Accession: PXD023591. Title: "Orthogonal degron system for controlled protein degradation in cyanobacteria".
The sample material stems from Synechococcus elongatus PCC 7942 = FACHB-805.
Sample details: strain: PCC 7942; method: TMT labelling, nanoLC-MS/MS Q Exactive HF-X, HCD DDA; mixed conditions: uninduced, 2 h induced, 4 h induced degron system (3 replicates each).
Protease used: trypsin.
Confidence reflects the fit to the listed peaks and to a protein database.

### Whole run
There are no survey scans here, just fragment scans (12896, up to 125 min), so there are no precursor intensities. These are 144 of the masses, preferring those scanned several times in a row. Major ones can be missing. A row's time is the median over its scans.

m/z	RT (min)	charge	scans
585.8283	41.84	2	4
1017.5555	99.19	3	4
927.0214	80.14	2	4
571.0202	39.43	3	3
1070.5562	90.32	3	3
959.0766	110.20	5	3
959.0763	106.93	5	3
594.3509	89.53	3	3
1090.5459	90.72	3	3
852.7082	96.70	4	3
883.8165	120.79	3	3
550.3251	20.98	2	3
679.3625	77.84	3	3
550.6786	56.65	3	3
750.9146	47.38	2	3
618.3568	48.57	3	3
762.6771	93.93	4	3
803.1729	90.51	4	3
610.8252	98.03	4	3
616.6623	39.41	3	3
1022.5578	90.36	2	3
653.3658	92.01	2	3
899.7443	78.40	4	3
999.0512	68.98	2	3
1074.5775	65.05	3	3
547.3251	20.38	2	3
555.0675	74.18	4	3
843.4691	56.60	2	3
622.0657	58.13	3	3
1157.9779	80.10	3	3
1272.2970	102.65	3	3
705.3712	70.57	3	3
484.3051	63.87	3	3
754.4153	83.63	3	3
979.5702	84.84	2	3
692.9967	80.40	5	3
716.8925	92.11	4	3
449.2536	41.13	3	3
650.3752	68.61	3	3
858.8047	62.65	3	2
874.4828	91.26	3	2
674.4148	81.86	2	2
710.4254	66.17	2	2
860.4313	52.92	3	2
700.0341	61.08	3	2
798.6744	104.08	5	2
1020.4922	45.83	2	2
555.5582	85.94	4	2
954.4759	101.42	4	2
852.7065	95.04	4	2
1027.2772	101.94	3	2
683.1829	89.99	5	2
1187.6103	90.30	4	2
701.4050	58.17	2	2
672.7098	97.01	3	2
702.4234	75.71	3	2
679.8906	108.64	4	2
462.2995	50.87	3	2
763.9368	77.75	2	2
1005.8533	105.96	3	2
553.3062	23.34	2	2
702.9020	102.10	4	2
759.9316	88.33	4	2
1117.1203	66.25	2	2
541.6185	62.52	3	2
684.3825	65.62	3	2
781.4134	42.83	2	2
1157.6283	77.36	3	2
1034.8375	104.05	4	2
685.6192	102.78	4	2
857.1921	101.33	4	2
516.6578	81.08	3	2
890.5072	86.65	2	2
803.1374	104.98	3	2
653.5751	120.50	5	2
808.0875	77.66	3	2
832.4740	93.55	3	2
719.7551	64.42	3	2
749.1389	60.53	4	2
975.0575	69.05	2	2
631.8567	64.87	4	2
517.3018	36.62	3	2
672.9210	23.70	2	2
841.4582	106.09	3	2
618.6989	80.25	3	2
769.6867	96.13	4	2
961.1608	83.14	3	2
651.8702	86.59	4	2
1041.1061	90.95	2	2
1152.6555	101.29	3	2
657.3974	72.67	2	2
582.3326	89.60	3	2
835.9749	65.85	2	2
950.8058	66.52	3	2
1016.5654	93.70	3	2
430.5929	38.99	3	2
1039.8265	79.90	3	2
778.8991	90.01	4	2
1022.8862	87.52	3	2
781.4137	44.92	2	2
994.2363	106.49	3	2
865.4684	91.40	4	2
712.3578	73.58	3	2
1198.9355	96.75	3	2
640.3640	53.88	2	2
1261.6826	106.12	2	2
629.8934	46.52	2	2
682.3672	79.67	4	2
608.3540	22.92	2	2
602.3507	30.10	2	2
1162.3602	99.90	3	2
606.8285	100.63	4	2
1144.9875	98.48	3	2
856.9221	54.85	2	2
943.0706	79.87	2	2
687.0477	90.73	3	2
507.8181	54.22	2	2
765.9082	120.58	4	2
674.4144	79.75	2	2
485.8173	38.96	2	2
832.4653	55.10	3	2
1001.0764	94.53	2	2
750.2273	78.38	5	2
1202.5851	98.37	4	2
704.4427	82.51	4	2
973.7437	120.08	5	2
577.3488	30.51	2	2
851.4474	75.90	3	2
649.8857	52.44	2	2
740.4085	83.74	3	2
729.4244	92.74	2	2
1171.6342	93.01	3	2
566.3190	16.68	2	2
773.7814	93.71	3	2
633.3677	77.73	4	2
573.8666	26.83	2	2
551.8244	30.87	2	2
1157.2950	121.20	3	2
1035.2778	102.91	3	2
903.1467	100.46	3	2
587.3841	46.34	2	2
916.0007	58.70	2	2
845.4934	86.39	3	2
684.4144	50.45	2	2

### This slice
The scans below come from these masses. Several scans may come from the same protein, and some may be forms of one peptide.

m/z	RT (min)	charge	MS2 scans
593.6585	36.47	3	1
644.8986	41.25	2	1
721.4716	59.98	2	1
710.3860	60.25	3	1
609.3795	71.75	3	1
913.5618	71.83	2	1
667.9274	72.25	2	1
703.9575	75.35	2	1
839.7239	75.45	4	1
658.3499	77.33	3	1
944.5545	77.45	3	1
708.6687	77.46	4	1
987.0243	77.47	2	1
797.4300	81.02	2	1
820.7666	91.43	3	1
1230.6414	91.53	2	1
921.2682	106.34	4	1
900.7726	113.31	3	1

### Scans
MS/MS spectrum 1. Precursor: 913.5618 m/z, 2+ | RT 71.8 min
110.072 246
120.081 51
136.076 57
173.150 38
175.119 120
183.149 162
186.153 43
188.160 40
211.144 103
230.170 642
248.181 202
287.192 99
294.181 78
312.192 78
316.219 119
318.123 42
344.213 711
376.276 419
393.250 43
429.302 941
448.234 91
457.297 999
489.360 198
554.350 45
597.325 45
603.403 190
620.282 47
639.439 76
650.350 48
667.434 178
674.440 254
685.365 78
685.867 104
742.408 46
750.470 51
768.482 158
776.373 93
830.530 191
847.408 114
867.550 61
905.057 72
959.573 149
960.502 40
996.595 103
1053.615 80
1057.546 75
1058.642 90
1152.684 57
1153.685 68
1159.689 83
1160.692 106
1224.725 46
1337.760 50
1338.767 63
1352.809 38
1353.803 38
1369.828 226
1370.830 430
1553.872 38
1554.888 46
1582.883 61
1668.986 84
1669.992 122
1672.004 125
Candidate sequences:
  (+229.16)-GGIPLTVEGVANIK(+229.16) | very strong, 99%
From: Band 7 protein (SEA0027, Q54704)
Annotated peaks:
IP-CO internal	183.149
IP internal	211.144
cleaved tag	230.170
b1	287.192
PLT-H2O internal	294.181
PLT internal	312.192
a2	316.219
b2	344.213
y1	376.276
a3	429.302
b3	457.297
y2	489.360
b4	554.350
PLTVEG internal	597.325
y3	603.403
a5	639.439
b5	667.434
y4	674.440
b6-H2O	750.470
b6	768.482
y6	830.530
b7	867.550
precursor-NH3 2+	905.057
y7	959.573
b8	996.595
b9	1053.615
y8	1058.642
b10	1152.684
b10 iso1	1153.685
y9	1159.689
y9 iso1	1160.692
b12	1337.760
b12 iso1	1338.767
y11-NH3	1352.809
y11-NH3 iso1	1353.803
y11	1369.828

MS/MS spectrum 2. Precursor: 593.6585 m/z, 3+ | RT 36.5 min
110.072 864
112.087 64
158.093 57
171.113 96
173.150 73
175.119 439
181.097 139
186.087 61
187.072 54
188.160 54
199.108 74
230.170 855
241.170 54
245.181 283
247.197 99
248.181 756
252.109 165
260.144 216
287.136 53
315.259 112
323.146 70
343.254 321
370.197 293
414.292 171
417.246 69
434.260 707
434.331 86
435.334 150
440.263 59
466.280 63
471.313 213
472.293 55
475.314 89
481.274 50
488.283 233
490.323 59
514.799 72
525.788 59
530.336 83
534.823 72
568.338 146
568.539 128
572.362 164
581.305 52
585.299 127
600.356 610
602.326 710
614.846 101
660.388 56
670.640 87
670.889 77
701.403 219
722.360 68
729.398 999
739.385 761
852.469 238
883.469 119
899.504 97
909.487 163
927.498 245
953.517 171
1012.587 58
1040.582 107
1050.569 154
Candidate sequences:
  (+229.16)-IAGEEPTIHNAIER | very strong, 99%
From: Band 7 protein (SEA0027, Q54704)
Annotated peaks:
imm. H	110.072
imm. R-NH3	112.087
y1-NH3	158.093
PT-CO internal	171.113
y1	175.119
PT-H2O internal	181.097
NA internal	186.087
GE internal	187.072
PT internal	199.108
cleaved tag	230.170
HN internal	252.109
y2-NH3	287.136
a1	315.259
HNA internal	323.146
b1	343.254
y6 2+	370.197
b2	414.292
y3	417.246
b3	471.313
y4	488.283
y9 2+	525.788
a4	572.362
y10-H2O 2+	581.305
y5-NH3	585.299
b4	600.356
y5	602.326
a5	701.403
y6-NH3	722.360
b5	729.398
y6	739.385
y7	852.469
a7	899.504
b7-H2O	909.487
b7	927.498
y8	953.517
a8	1012.587
b8	1040.582
y9	1050.569

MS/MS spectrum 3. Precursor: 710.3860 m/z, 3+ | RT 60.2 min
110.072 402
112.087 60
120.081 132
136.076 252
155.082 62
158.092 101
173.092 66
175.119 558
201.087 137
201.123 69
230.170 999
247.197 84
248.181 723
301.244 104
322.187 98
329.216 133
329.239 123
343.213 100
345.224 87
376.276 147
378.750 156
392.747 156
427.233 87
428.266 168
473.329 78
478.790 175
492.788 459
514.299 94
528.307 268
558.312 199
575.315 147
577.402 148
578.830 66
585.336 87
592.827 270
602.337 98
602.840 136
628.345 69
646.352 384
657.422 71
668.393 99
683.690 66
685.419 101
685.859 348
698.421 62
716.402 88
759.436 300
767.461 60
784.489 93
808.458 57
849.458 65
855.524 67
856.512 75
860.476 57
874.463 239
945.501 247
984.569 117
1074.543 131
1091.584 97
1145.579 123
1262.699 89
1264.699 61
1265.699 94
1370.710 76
Candidate sequences:
  (+229.16)-REAVVAEAEADIATEVAR | very strong, 99%
From: Band 7 protein (SEA0027, Q54704)
Annotated peaks:
imm. R-NH3	112.087
AT-H2O internal	155.082
y1-NH3	158.092
AT internal	173.092
y1	175.119
EA internal	201.087
cleaved tag	230.170
b4 2+	343.213
y3	345.224
b5 2+	392.747
b6 2+	428.266
b7 2+	492.788
b8 2+	528.307
y5	575.315
b9 2+	592.827
b10 2+	628.345
y6	646.352
a4	657.422
b4-NH3	668.393
b4	685.419
b11 2+	685.859
y7	759.436
b5-NH3	767.461
b5	784.489
b6	855.524
y8	874.463
y9	945.501
b7	984.569
y10	1074.543
y11	1145.579
b11	1370.710

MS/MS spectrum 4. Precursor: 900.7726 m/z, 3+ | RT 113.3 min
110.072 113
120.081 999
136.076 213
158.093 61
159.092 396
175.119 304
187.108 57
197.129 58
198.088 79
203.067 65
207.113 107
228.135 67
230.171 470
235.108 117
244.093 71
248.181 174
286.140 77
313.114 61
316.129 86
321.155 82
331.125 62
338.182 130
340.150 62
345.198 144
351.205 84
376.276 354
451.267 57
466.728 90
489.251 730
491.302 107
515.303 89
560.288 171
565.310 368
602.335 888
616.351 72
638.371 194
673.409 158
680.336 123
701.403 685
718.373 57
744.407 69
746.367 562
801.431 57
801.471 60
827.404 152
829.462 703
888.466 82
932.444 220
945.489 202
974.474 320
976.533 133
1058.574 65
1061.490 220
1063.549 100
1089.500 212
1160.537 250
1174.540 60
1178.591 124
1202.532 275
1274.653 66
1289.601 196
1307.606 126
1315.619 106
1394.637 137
Candidate sequences:
  (+229.16)-SGDLVQFSDQSFADFFDNLYR | strong, 90%
From: HAD-superfamily IA hydrolase, REG-2-like (Synpcc7942_2509, Q31K80)
Annotated peaks:
imm. F	120.081
imm. Y	136.076
y1-NH3	158.093
y1	175.119
SD internal	203.067
FS-CO internal	207.113
VQ internal	228.135
cleaved tag	230.171
FS internal	235.108
DQ internal	244.093
GDL internal	286.140
SDQ-H2O internal	313.114
y2-NH3	321.155
SDQ internal	331.125
y2	338.182
y3	451.267
b3	489.251
y4	565.310
b4	602.335
a5	673.409
y5	680.336
b5	701.403
a6	801.471
y6	827.404
b6	829.462
y7	974.474
b7	976.533
y8	1089.500
y9	1160.537
b9	1178.591
y10	1307.606
y11	1394.637

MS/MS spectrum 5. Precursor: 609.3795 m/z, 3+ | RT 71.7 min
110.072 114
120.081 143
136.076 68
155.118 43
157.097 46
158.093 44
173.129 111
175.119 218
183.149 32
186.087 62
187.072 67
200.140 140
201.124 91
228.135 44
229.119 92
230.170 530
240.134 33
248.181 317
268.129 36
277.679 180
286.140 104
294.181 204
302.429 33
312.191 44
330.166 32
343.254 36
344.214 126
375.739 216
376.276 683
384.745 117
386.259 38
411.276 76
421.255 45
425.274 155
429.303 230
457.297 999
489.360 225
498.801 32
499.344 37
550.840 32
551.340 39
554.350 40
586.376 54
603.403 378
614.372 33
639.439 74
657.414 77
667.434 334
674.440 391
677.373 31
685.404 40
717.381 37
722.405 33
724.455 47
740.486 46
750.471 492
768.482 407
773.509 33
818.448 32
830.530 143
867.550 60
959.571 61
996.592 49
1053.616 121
Same neutral mass as scan 1, in a different charge state and at about the same time. Recurring here: scan 1's b8, b9, y1, y2, y3, y4, y6 and y7.
Candidate sequences:
  (+229.16)-GGIPLTVEGVANIK(+229.16) | very strong, 99%
From: Band 7 protein (SEA0027, Q54704)
Annotated peaks:
GV internal	157.097
AN-CO internal	158.093
TV-CO internal	173.129
AN internal	186.087
EG internal	187.072
NI-CO internal	200.140
TV internal	201.124
NI internal	228.135
VE internal	229.119
cleaved tag	230.170
VEG-H2O internal	268.129
VEG internal	286.140
PLT-H2O internal	294.181
PLT internal	312.191
TVE internal	330.166
b2	344.214
y1	376.276
IPLT internal	425.274
a3	429.303
b3	457.297
y2	489.360
b4	554.350
y3-NH3	586.376
y3	603.403
a5	639.439
y4-NH3	657.414
b5	667.434
y4	674.440
a6	740.486
b6-H2O	750.471
b6	768.482
y5	773.509
y6	830.530
b7	867.550
y7	959.571
b8	996.592
b9	1053.616

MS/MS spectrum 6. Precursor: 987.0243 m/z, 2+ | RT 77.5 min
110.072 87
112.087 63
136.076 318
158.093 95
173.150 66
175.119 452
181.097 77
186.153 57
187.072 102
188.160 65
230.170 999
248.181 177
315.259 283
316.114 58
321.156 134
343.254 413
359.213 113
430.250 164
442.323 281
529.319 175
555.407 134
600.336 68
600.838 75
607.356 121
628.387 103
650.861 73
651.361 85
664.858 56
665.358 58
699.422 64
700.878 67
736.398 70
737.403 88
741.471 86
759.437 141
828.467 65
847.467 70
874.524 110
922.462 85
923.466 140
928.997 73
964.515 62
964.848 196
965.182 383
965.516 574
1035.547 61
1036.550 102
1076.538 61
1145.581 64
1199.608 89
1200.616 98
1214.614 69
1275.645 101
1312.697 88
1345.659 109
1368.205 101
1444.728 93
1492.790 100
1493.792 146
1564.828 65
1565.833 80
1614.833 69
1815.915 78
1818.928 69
Relative to scan 3, this peptide measures about 156.10 Da lighter. Recurring here: that scan's y1, y7 and y11. Moved by the same mass: that scan's b4 to 529.319 (b3 here), b5 to 628.387 (b4 here), b6 to 699.422 (b5 here), b7 to 828.467 (b6 here), b11 to 1214.614 (b10 here).
Candidate sequences:
  (+229.16)-EAVVAEAEADIATEVAR | very strong, 99%
From: Band 7 protein (SEA0027, Q54704)
Annotated peaks:
imm. R-NH3	112.087
y1-NH3	158.093
y1	175.119
cleaved tag	230.170
b1	359.213
b2	430.250
b3	529.319
b4	628.387
b5	699.422
y7	759.437
b6	828.467
y11	1145.581
b10	1214.614
y13	1345.659
y14	1444.728
y16	1614.833

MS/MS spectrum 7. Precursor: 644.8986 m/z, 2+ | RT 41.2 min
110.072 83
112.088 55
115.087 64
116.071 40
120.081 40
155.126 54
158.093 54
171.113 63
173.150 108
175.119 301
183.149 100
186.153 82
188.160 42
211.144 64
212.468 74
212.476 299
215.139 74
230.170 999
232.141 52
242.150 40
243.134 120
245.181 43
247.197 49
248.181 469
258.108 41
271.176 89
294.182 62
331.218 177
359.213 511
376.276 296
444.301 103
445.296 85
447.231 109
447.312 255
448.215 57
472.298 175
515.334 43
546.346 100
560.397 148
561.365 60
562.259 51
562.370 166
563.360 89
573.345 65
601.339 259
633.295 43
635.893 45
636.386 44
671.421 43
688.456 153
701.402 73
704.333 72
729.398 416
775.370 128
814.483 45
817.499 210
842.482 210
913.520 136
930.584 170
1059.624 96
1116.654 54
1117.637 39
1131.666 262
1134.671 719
Candidate sequences:
  (+229.16)-EIEQIAK(+229.16) | very strong, 99%
From: Band 7 protein (SEA0027, Q54704)
Annotated peaks:
cleaved tag	230.170
a1	331.218
b1	359.213
y1	376.276
a2	444.301
y2	447.312
b2	472.298
y3	560.397
a3	573.345
b3	601.339
precursor-H2O 2+	635.893
precursor-NH3 2+	636.386
y4	688.456
a4	701.402
b4	729.398
a5	814.483
y5	817.499
b5	842.482
b6	913.520
y6	930.584

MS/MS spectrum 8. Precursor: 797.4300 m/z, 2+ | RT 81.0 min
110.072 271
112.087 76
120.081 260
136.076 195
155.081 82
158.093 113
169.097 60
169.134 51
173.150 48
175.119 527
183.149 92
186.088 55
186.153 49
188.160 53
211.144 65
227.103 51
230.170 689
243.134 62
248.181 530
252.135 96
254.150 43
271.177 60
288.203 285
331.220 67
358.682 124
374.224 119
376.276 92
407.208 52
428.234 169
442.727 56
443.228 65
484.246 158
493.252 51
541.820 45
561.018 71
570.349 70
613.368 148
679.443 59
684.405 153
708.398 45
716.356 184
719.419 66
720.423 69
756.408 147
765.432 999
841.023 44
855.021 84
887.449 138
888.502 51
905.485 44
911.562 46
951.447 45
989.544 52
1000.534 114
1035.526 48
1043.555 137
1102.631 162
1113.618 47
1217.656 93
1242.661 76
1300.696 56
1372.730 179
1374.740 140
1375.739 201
Candidate sequences:
  (+229.16)-M(+15.99)DLTNMIIELR | very strong, 99%
From: Band 7 protein (SEA0027, Q54704)
Annotated peaks:
imm. R-NH3	112.087
y1-NH3	158.093
y1	175.119
cleaved tag	230.170
y2-NH3	271.177
y2	288.203
b2-CH4SO	428.234
b5-CH4SO	756.408
precursor-CH4SO 2+	765.432
b6-CH4SO	887.449
y7	888.502
b6	951.447
y8	989.544
b7-CH4SO	1000.534
y9	1102.631
b8-CH4SO	1113.618
y10	1217.656
b9-CH4SO	1242.661

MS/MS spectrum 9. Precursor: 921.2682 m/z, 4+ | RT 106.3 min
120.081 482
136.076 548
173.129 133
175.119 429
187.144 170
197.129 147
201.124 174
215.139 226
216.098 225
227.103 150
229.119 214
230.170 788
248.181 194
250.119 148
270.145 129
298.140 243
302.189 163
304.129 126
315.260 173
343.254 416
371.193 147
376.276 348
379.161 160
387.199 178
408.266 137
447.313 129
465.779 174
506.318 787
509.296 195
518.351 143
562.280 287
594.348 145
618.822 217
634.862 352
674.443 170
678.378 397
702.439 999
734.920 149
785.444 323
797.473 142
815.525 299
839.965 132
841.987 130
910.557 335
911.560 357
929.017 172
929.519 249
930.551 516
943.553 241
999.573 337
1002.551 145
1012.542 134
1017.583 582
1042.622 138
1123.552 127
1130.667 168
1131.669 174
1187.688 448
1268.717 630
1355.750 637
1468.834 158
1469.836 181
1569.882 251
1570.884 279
Candidate sequences:
  (+229.16)-IYPVLDSLGLTNYFSSITISPEVGAAK(+229.16)PDR | strong, 90%
From: HAD-superfamily IA hydrolase, REG-2-like (Synpcc7942_2509, Q31K80)
Annotated peaks:
imm. F	120.081
imm. Y	136.076
SL-CO internal	173.129
y1	175.119
LT-CO internal	187.144
PV internal	197.129
SL internal	201.124
LT internal	215.139
TN internal	216.098
PE internal	227.103
LD internal	229.119
cleaved tag	230.170
a1	315.260
b1	343.254
TNY internal	379.161
y3	387.199
b2	506.318
y10 2+	634.862
a4	674.443
y11 2+	678.378
b4	702.439
y12 2+	734.920
y13 2+	785.444
b5	815.525
y14 2+	841.987
y16 2+	929.017
y16 2+ iso1	929.519
b6	930.551
y7	943.553
b7-H2O	999.573
y17 2+	1002.551
b7	1017.583
y8	1042.622
b8	1130.667
b8 iso1	1131.669
b9	1187.688
y10	1268.717
y11	1355.750
y12	1468.834
y12 iso1	1469.836
y13	1569.882
y13 iso1	1570.884

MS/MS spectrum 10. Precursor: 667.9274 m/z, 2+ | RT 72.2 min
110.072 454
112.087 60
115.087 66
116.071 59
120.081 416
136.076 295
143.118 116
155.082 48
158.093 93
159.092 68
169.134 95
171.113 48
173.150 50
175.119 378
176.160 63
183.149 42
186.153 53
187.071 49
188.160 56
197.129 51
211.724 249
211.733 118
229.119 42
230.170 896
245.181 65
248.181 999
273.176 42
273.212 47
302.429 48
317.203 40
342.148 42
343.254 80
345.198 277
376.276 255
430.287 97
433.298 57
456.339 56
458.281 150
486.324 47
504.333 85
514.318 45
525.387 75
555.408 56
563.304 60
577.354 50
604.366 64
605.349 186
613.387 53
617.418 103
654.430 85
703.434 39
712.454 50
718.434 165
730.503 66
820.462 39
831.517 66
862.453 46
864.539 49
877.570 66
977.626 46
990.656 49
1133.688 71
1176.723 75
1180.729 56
Candidate sequences:
  (+229.16)-DIFLLQK(+229.16) | very strong, 99%
From: Band 7 protein (SEA0027, Q54704)
Annotated peaks:
imm. F	120.081
cleaved tag	230.170
a1	317.203
b1	345.198
y1	376.276
a2	430.287
b2	458.281
y2-H2O	486.324
y2	504.333
a3	577.354
b3	605.349
y3	617.418
b4	718.434
y4	730.503
b5	831.517
y5	877.570
y6	990.656

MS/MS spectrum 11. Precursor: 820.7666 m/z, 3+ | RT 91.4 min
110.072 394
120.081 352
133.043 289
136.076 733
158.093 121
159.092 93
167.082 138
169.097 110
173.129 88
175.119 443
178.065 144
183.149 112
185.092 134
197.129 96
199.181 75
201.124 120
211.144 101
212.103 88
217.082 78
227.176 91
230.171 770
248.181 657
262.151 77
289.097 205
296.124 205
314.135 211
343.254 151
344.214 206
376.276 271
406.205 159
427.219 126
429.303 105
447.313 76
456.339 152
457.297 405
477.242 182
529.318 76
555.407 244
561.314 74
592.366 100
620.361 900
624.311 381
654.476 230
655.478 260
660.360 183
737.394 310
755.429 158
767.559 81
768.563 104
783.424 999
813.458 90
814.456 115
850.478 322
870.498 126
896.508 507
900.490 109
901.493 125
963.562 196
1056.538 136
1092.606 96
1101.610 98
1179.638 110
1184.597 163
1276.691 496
Candidate sequences:
  (+229.16)-NLYYIC(+57.02)QPSEILIFAGSSR | very strong, 99%
From: Band 7 protein (SEA0027, Q54704)
Annotated peaks:
imm. F	120.081
imm. C(cam)	133.043
imm. Y	136.076
y1-NH3	158.093
PS-H2O internal	167.082
y1	175.119
PS internal	185.092
IL-CO internal	199.181
SE internal	217.082
IL internal	227.176
cleaved tag	230.171
y2	262.151
C(+57.02)Q internal	289.097
PSE-H2O internal	296.124
PSE internal	314.135
b1	344.214
y4	406.205
PSEI internal	427.219
a2	429.303
b2	457.297
y5	477.242
a3	592.366
b3	620.361
y6	624.311
y7	737.394
a4	755.429
b4	783.424
y8	850.478
b5	896.508
y9	963.562
b6	1056.538
y10	1092.606
y11	1179.638
b7	1184.597
y12	1276.691
Looks chimeric with: (+229.16)-LLVVLNDNDMSISPNVGALSR (3+), giving b2 456.339, b3 555.407, b4 654.476, b5 767.559, y8 813.458, y9 900.490

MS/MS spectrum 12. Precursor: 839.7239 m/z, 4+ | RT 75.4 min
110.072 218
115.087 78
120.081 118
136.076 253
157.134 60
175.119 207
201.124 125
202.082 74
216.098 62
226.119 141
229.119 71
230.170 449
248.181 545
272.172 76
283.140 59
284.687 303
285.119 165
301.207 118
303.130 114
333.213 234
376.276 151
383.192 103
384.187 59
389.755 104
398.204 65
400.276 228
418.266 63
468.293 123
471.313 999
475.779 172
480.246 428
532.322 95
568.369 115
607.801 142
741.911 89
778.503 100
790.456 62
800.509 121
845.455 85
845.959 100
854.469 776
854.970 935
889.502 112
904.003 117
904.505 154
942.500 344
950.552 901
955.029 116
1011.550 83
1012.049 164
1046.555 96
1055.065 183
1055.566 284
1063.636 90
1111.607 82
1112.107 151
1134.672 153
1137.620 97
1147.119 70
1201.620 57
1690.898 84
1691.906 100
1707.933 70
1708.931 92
Candidate sequences:
  (+229.16)-AVAPPLGDIAISNTVPQGTAVTFPNARPVPR | very strong, 99%
From: General secretion pathway protein D (Synpcc7942_2450, Q31KD9)
Annotated peaks:
imm. F	120.081
y1	175.119
IS internal	201.124
SN internal	202.082
NT internal	216.098
PQ internal	226.119
DI internal	229.119
cleaved tag	230.170
y2	272.172
PQG internal	283.140
SNT-H2O internal	285.119
b1	301.207
SNT internal	303.130
PLGD internal	383.192
PQGT internal	384.187
b2	400.276
y4	468.293
b3	471.313
PPLGD internal	480.246
b4	568.369
y14 2+	741.911
b6	778.503
y16-NH3 2+	845.959
y16 2+	854.469
y16 2+ iso1	854.970
y8-NH3	889.502
y17 2+	904.003
y17 2+ iso1	904.505
b8	950.552
y19 2+	1011.550
y19 2+ iso1	1012.049
y20-NH3 2+	1046.555
y20 2+	1055.065
y20 2+ iso1	1055.566
b9	1063.636
y21 2+	1111.607
y21 2+ iso1	1112.107
b10	1134.672
y10-NH3	1137.620
y22 2+	1147.119
y16-NH3	1690.898
y16-NH3 iso1	1691.906
y16	1707.933
y16 iso1	1708.931

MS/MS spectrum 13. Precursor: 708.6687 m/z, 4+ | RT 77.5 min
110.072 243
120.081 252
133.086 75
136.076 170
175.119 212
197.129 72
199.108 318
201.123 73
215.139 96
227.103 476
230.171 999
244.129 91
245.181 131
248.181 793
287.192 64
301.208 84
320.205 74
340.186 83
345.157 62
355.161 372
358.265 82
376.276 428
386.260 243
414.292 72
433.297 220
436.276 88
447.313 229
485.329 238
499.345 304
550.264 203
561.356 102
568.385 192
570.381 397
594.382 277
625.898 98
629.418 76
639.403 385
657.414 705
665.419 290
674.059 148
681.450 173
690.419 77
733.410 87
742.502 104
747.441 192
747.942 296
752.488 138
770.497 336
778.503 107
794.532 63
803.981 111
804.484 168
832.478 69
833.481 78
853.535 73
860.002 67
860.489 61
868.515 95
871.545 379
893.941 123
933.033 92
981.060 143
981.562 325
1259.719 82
Candidate sequences:
  (+229.16)-GVLASLTPEQINEDK(+229.16)IAFAK(+229.16) | very strong, 99%
From: Band 7 protein (SEA0027, Q54704)
Annotated peaks:
imm. F	120.081
LT-H2O internal	197.129
TP internal	199.108
SL internal	201.123
LT internal	215.139
PE internal	227.103
cleaved tag	230.171
b1	287.192
PEQ internal	355.161
a2	358.265
y1	376.276
b2	386.260
y2	447.313
b3	499.345
y6 2+	568.385
b4	570.381
y3	594.382
y7 2+	625.898
a5	629.418
b5-H2O	639.403
b5	657.414
y4	665.419
y8 2+	690.419
a6	742.502
y9 2+	747.441
y9 2+ iso1	747.942
b6-H2O	752.488
b6	770.497
y5	778.503
y10 2+	803.981
y10 2+ iso1	804.484
b7-H2O	853.535
b7	871.545
y13 2+	981.060
y13 2+ iso1	981.562

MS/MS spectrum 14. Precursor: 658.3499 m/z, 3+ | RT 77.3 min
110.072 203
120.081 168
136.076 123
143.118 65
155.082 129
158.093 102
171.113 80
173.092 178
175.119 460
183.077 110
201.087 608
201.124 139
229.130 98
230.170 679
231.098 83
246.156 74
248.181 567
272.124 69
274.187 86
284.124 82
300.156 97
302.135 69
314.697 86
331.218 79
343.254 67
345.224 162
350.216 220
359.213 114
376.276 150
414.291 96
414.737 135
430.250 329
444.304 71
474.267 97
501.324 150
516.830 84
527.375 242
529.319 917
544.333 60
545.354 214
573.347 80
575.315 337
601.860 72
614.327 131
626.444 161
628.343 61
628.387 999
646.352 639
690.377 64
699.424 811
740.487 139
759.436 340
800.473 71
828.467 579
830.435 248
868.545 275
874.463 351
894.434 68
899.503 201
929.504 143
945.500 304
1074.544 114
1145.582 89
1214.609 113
Same neutral mass as scan 6, in a different charge state and at about the same time. The peaks in common include that scan's b3, b4, b5, b6, b10, y1, y7 and y11.
Candidate sequences:
  (+229.16)-EAVVAEAEADIATEVAR | very strong, 99%
From: Band 7 protein (SEA0027, Q54704)
Annotated peaks:
AV-CO internal	143.118
AT-H2O internal	155.082
y1-NH3	158.093
AV internal	171.113
AT internal	173.092
y1	175.119
AE-H2O internal	183.077
AE internal	201.087
y2-NH3	229.130
cleaved tag	230.170
TE internal	231.098
y2	246.156
AEA internal	272.124
ATE-H2O internal	284.124
VAE internal	300.156
ATE internal	302.135
a1	331.218
y3	345.224
b1	359.213
b2	430.250
y4	474.267
a3	501.324
b3	529.319
y5	575.315
y6-H2O	628.343
b4	628.387
y6	646.352
b5	699.424
y7	759.436
a6	800.473
b6	828.467
y8	874.463
b7	899.503
y9	945.500
y10	1074.544
y11	1145.582
b10	1214.609

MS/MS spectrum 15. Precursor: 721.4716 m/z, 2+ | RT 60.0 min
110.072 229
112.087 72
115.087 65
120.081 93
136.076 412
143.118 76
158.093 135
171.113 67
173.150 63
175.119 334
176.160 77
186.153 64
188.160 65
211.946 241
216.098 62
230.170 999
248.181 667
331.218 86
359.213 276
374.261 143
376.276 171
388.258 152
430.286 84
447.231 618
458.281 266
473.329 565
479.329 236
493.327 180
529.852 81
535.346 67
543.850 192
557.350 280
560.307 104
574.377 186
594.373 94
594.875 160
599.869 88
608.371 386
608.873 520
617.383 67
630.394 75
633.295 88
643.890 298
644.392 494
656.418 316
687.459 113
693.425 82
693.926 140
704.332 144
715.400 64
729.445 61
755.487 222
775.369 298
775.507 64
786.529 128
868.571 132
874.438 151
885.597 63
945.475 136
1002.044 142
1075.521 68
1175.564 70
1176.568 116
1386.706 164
Candidate sequences:
  (+229.16)-EVVVVITPK(+229.16) | very strong, 99%
From: General secretion pathway protein D (Synpcc7942_2450, Q31KD9)
Annotated peaks:
cleaved tag	230.170
a1	331.218
b1	359.213
y1	376.276
a2	430.286
b2	458.281
y2	473.329
b3	557.350
y3	574.377
b4	656.418
y4	687.459
b5	755.487
y5	786.529
b6	868.571
y6	885.597
Looks chimeric with: (+229.16)-SK(+229.16)TPLTEAVAAADSQGR (3+), giving y1 175.119, y4 447.231, y6 633.295, y7 704.332, y8 775.369, b3 775.507, y9 874.438, y10 945.475, y12 1175.564

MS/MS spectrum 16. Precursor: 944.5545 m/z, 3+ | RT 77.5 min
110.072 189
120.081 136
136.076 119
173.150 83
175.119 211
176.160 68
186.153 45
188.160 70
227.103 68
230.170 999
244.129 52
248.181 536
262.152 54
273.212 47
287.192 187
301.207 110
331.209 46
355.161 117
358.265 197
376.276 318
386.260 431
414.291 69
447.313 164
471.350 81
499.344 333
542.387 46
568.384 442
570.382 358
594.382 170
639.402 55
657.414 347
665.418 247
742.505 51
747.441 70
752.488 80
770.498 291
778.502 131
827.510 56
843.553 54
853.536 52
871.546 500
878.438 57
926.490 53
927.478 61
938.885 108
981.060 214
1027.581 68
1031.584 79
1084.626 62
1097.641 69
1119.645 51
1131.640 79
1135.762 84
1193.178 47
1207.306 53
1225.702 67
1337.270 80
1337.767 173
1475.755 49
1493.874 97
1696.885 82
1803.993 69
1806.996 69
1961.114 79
Same neutral mass as scan 13, at another charge and at about the same time. Shared peaks include scan 13's y1, y2, y3, y4, y5, y6 2+, y9 2+ and y13 2+.
Candidate sequences:
  (+229.16)-GVLASLTPEQINEDK(+229.16)IAFAK(+229.16) | very strong, 99%
From: Band 7 protein (SEA0027, Q54704)
Annotated peaks:
imm. F	120.081
PE internal	227.103
cleaved tag	230.170
b1	287.192
PEQ internal	355.161
a2	358.265
y1	376.276
b2	386.260
y2	447.313
a3	471.350
b3	499.344
a4	542.387
y6 2+	568.384
b4	570.382
y3	594.382
b5-H2O	639.402
b5	657.414
y4	665.418
a6	742.505
y9 2+	747.441
b6-H2O	752.488
b6	770.498
y5	778.502
a7	843.553
b7-H2O	853.536
b7	871.546
precursor-NH3 3+	938.885
y13 2+	981.060
b15 2+	1027.581
y14 2+	1031.584
b9	1097.641
b17 2+	1119.645
y16 2+	1131.640
y6	1135.762
b18 2+	1193.178
b10	1225.702
y9	1493.874
b14	1696.885
y13	1961.114

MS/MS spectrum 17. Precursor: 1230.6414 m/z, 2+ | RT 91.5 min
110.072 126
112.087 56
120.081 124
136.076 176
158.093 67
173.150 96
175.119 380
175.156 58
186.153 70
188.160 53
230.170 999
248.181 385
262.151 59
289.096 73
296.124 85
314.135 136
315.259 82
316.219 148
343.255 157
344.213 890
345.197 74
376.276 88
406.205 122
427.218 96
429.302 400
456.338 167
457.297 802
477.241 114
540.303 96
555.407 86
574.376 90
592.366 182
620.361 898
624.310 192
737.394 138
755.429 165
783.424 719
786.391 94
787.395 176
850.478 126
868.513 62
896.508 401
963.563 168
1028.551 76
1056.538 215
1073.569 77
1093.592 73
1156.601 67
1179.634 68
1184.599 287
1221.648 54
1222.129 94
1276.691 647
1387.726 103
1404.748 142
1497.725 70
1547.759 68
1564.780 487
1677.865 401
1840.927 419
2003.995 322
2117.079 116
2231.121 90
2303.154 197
The same neutral mass as scan 11, in a different charge state and at about the same time. The peaks in common include scan 11's y4, y5, y6, y7, y8, y9, y11 and y12.
Candidate sequences:
  (+229.16)-NLYYIC(+57.02)QPSEILIFAGSSR | very strong, 99%
From: Band 7 protein (SEA0027, Q54704)
Annotated peaks:
imm. R-NH3	112.087
imm. F	120.081
imm. Y	136.076
y1-NH3	158.093
y1	175.119
cleaved tag	230.170
y2	262.151
C(+57.02)Q internal	289.096
PSE-H2O internal	296.124
PSE internal	314.135
a1	316.219
b1	344.213
y4	406.205
PSEI internal	427.218
a2	429.302
b2	457.297
y5	477.241
PSEIL internal	540.303
a3	592.366
b3	620.361
y6	624.310
y7	737.394
a4	755.429
b4	783.424
y8	850.478
a5	868.513
b5	896.508
y9	963.563
a6	1028.551
b6	1056.538
a7	1156.601
y11	1179.634
b7	1184.599
precursor-H2O 2+	1221.648
precursor-NH3 2+	1222.129
y12	1276.691
y13-NH3	1387.726
y13	1404.748
b10	1497.725
y14-NH3	1547.759
y14	1564.780
y15	1677.865
y16	1840.927
y17	2003.995
y18	2117.079

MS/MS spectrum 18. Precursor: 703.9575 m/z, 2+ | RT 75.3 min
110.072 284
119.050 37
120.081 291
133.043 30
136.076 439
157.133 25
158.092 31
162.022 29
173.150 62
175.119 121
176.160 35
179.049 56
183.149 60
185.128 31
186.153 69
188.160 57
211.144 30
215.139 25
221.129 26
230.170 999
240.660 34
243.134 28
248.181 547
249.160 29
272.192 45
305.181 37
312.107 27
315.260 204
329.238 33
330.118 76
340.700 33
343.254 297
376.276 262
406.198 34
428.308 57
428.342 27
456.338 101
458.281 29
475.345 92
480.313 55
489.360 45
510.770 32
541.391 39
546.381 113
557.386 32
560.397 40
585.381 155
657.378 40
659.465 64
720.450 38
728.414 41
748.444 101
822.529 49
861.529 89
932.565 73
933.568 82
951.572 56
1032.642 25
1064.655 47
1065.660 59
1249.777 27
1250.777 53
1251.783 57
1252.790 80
Candidate sequences:
  (+229.16)-RFTNLAVK(+229.16) | strong, 90%
From: Uncharacterized protein (Synpcc7942_0723, Q31QB4)
Annotated peaks:
imm. F	120.081
cleaved tag	230.170
y1	376.276
y2	475.345
y3	546.381
y4	659.465

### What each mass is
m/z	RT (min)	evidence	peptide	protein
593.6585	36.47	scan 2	(+229.16)-IAGEEPTIHNAIER	Band 7 protein (Q54704)
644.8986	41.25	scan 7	(+229.16)-EIEQIAK(+229.16)	Band 7 protein (Q54704)
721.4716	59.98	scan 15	(+229.16)-EVVVVITPK(+229.16)	General secretion pathway protein D (Q31KD9)
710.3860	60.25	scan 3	(+229.16)-REAVVAEAEADIATEVAR	Band 7 protein (Q54704)
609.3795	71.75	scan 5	(+229.16)-GGIPLTVEGVANIK(+229.16)	Band 7 protein (Q54704)
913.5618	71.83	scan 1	(+229.16)-GGIPLTVEGVANIK(+229.16)	Band 7 protein (Q54704)
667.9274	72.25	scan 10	(+229.16)-DIFLLQK(+229.16)	Band 7 protein (Q54704)
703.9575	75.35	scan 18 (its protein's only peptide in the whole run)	(+229.16)-RFTNLAVK(+229.16)	Uncharacterized protein (Q31QB4) (rests on one peptide)
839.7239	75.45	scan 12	(+229.16)-AVAPPLGDIAISNTVPQGTAVTFPNARPVPR	General secretion pathway protein D (Q31KD9)
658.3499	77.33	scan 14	(+229.16)-EAVVAEAEADIATEVAR	Band 7 protein (Q54704)
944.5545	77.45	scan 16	(+229.16)-GVLASLTPEQINEDK(+229.16)IAFAK(+229.16)	Band 7 protein (Q54704)
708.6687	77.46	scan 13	(+229.16)-GVLASLTPEQINEDK(+229.16)IAFAK(+229.16)	Band 7 protein (Q54704)
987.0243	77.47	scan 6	(+229.16)-EAVVAEAEADIATEVAR	Band 7 protein (Q54704)
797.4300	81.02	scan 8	(+229.16)-M(+15.99)DLTNMIIELR	Band 7 protein (Q54704)
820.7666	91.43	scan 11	(+229.16)-NLYYIC(+57.02)QPSEILIFAGSSR	Band 7 protein (Q54704)
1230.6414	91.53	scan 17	(+229.16)-NLYYIC(+57.02)QPSEILIFAGSSR	Band 7 protein (Q54704)
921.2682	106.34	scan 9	(+229.16)-IYPVLDSLGLTNYFSSITISPEVGAAK(+229.16)PDR	HAD-superfamily IA hydrolase, REG-2-like (Q31K80)
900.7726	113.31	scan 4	(+229.16)-SGDLVQFSDQSFADFFDNLYR	HAD-superfamily IA hydrolase, REG-2-like (Q31K80)

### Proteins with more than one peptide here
- Scans 1, 2, 3, 5, 6, 7, 8, 10, 11, 13, 14, 16 and 17: 9 peptides of Band 7 protein (SEA0027, Q54704). These scans cover residues 25-43, 73-83, 91-118, 126-132, 141-160, 256-273 and 345-351 of its 414 residues.
- Scans 4 and 9: 2 peptides of HAD-superfamily IA hydrolase, REG-2-like (Synpcc7942_2509, Q31K80). These scans cover residues 85-105 and 143-172 of its 217 residues.
- Scans 12 and 15: 2 peptides of General secretion pathway protein D (Synpcc7942_2450, Q31KD9). These scans cover residues 225-255 and 726-734 of its 771 residues.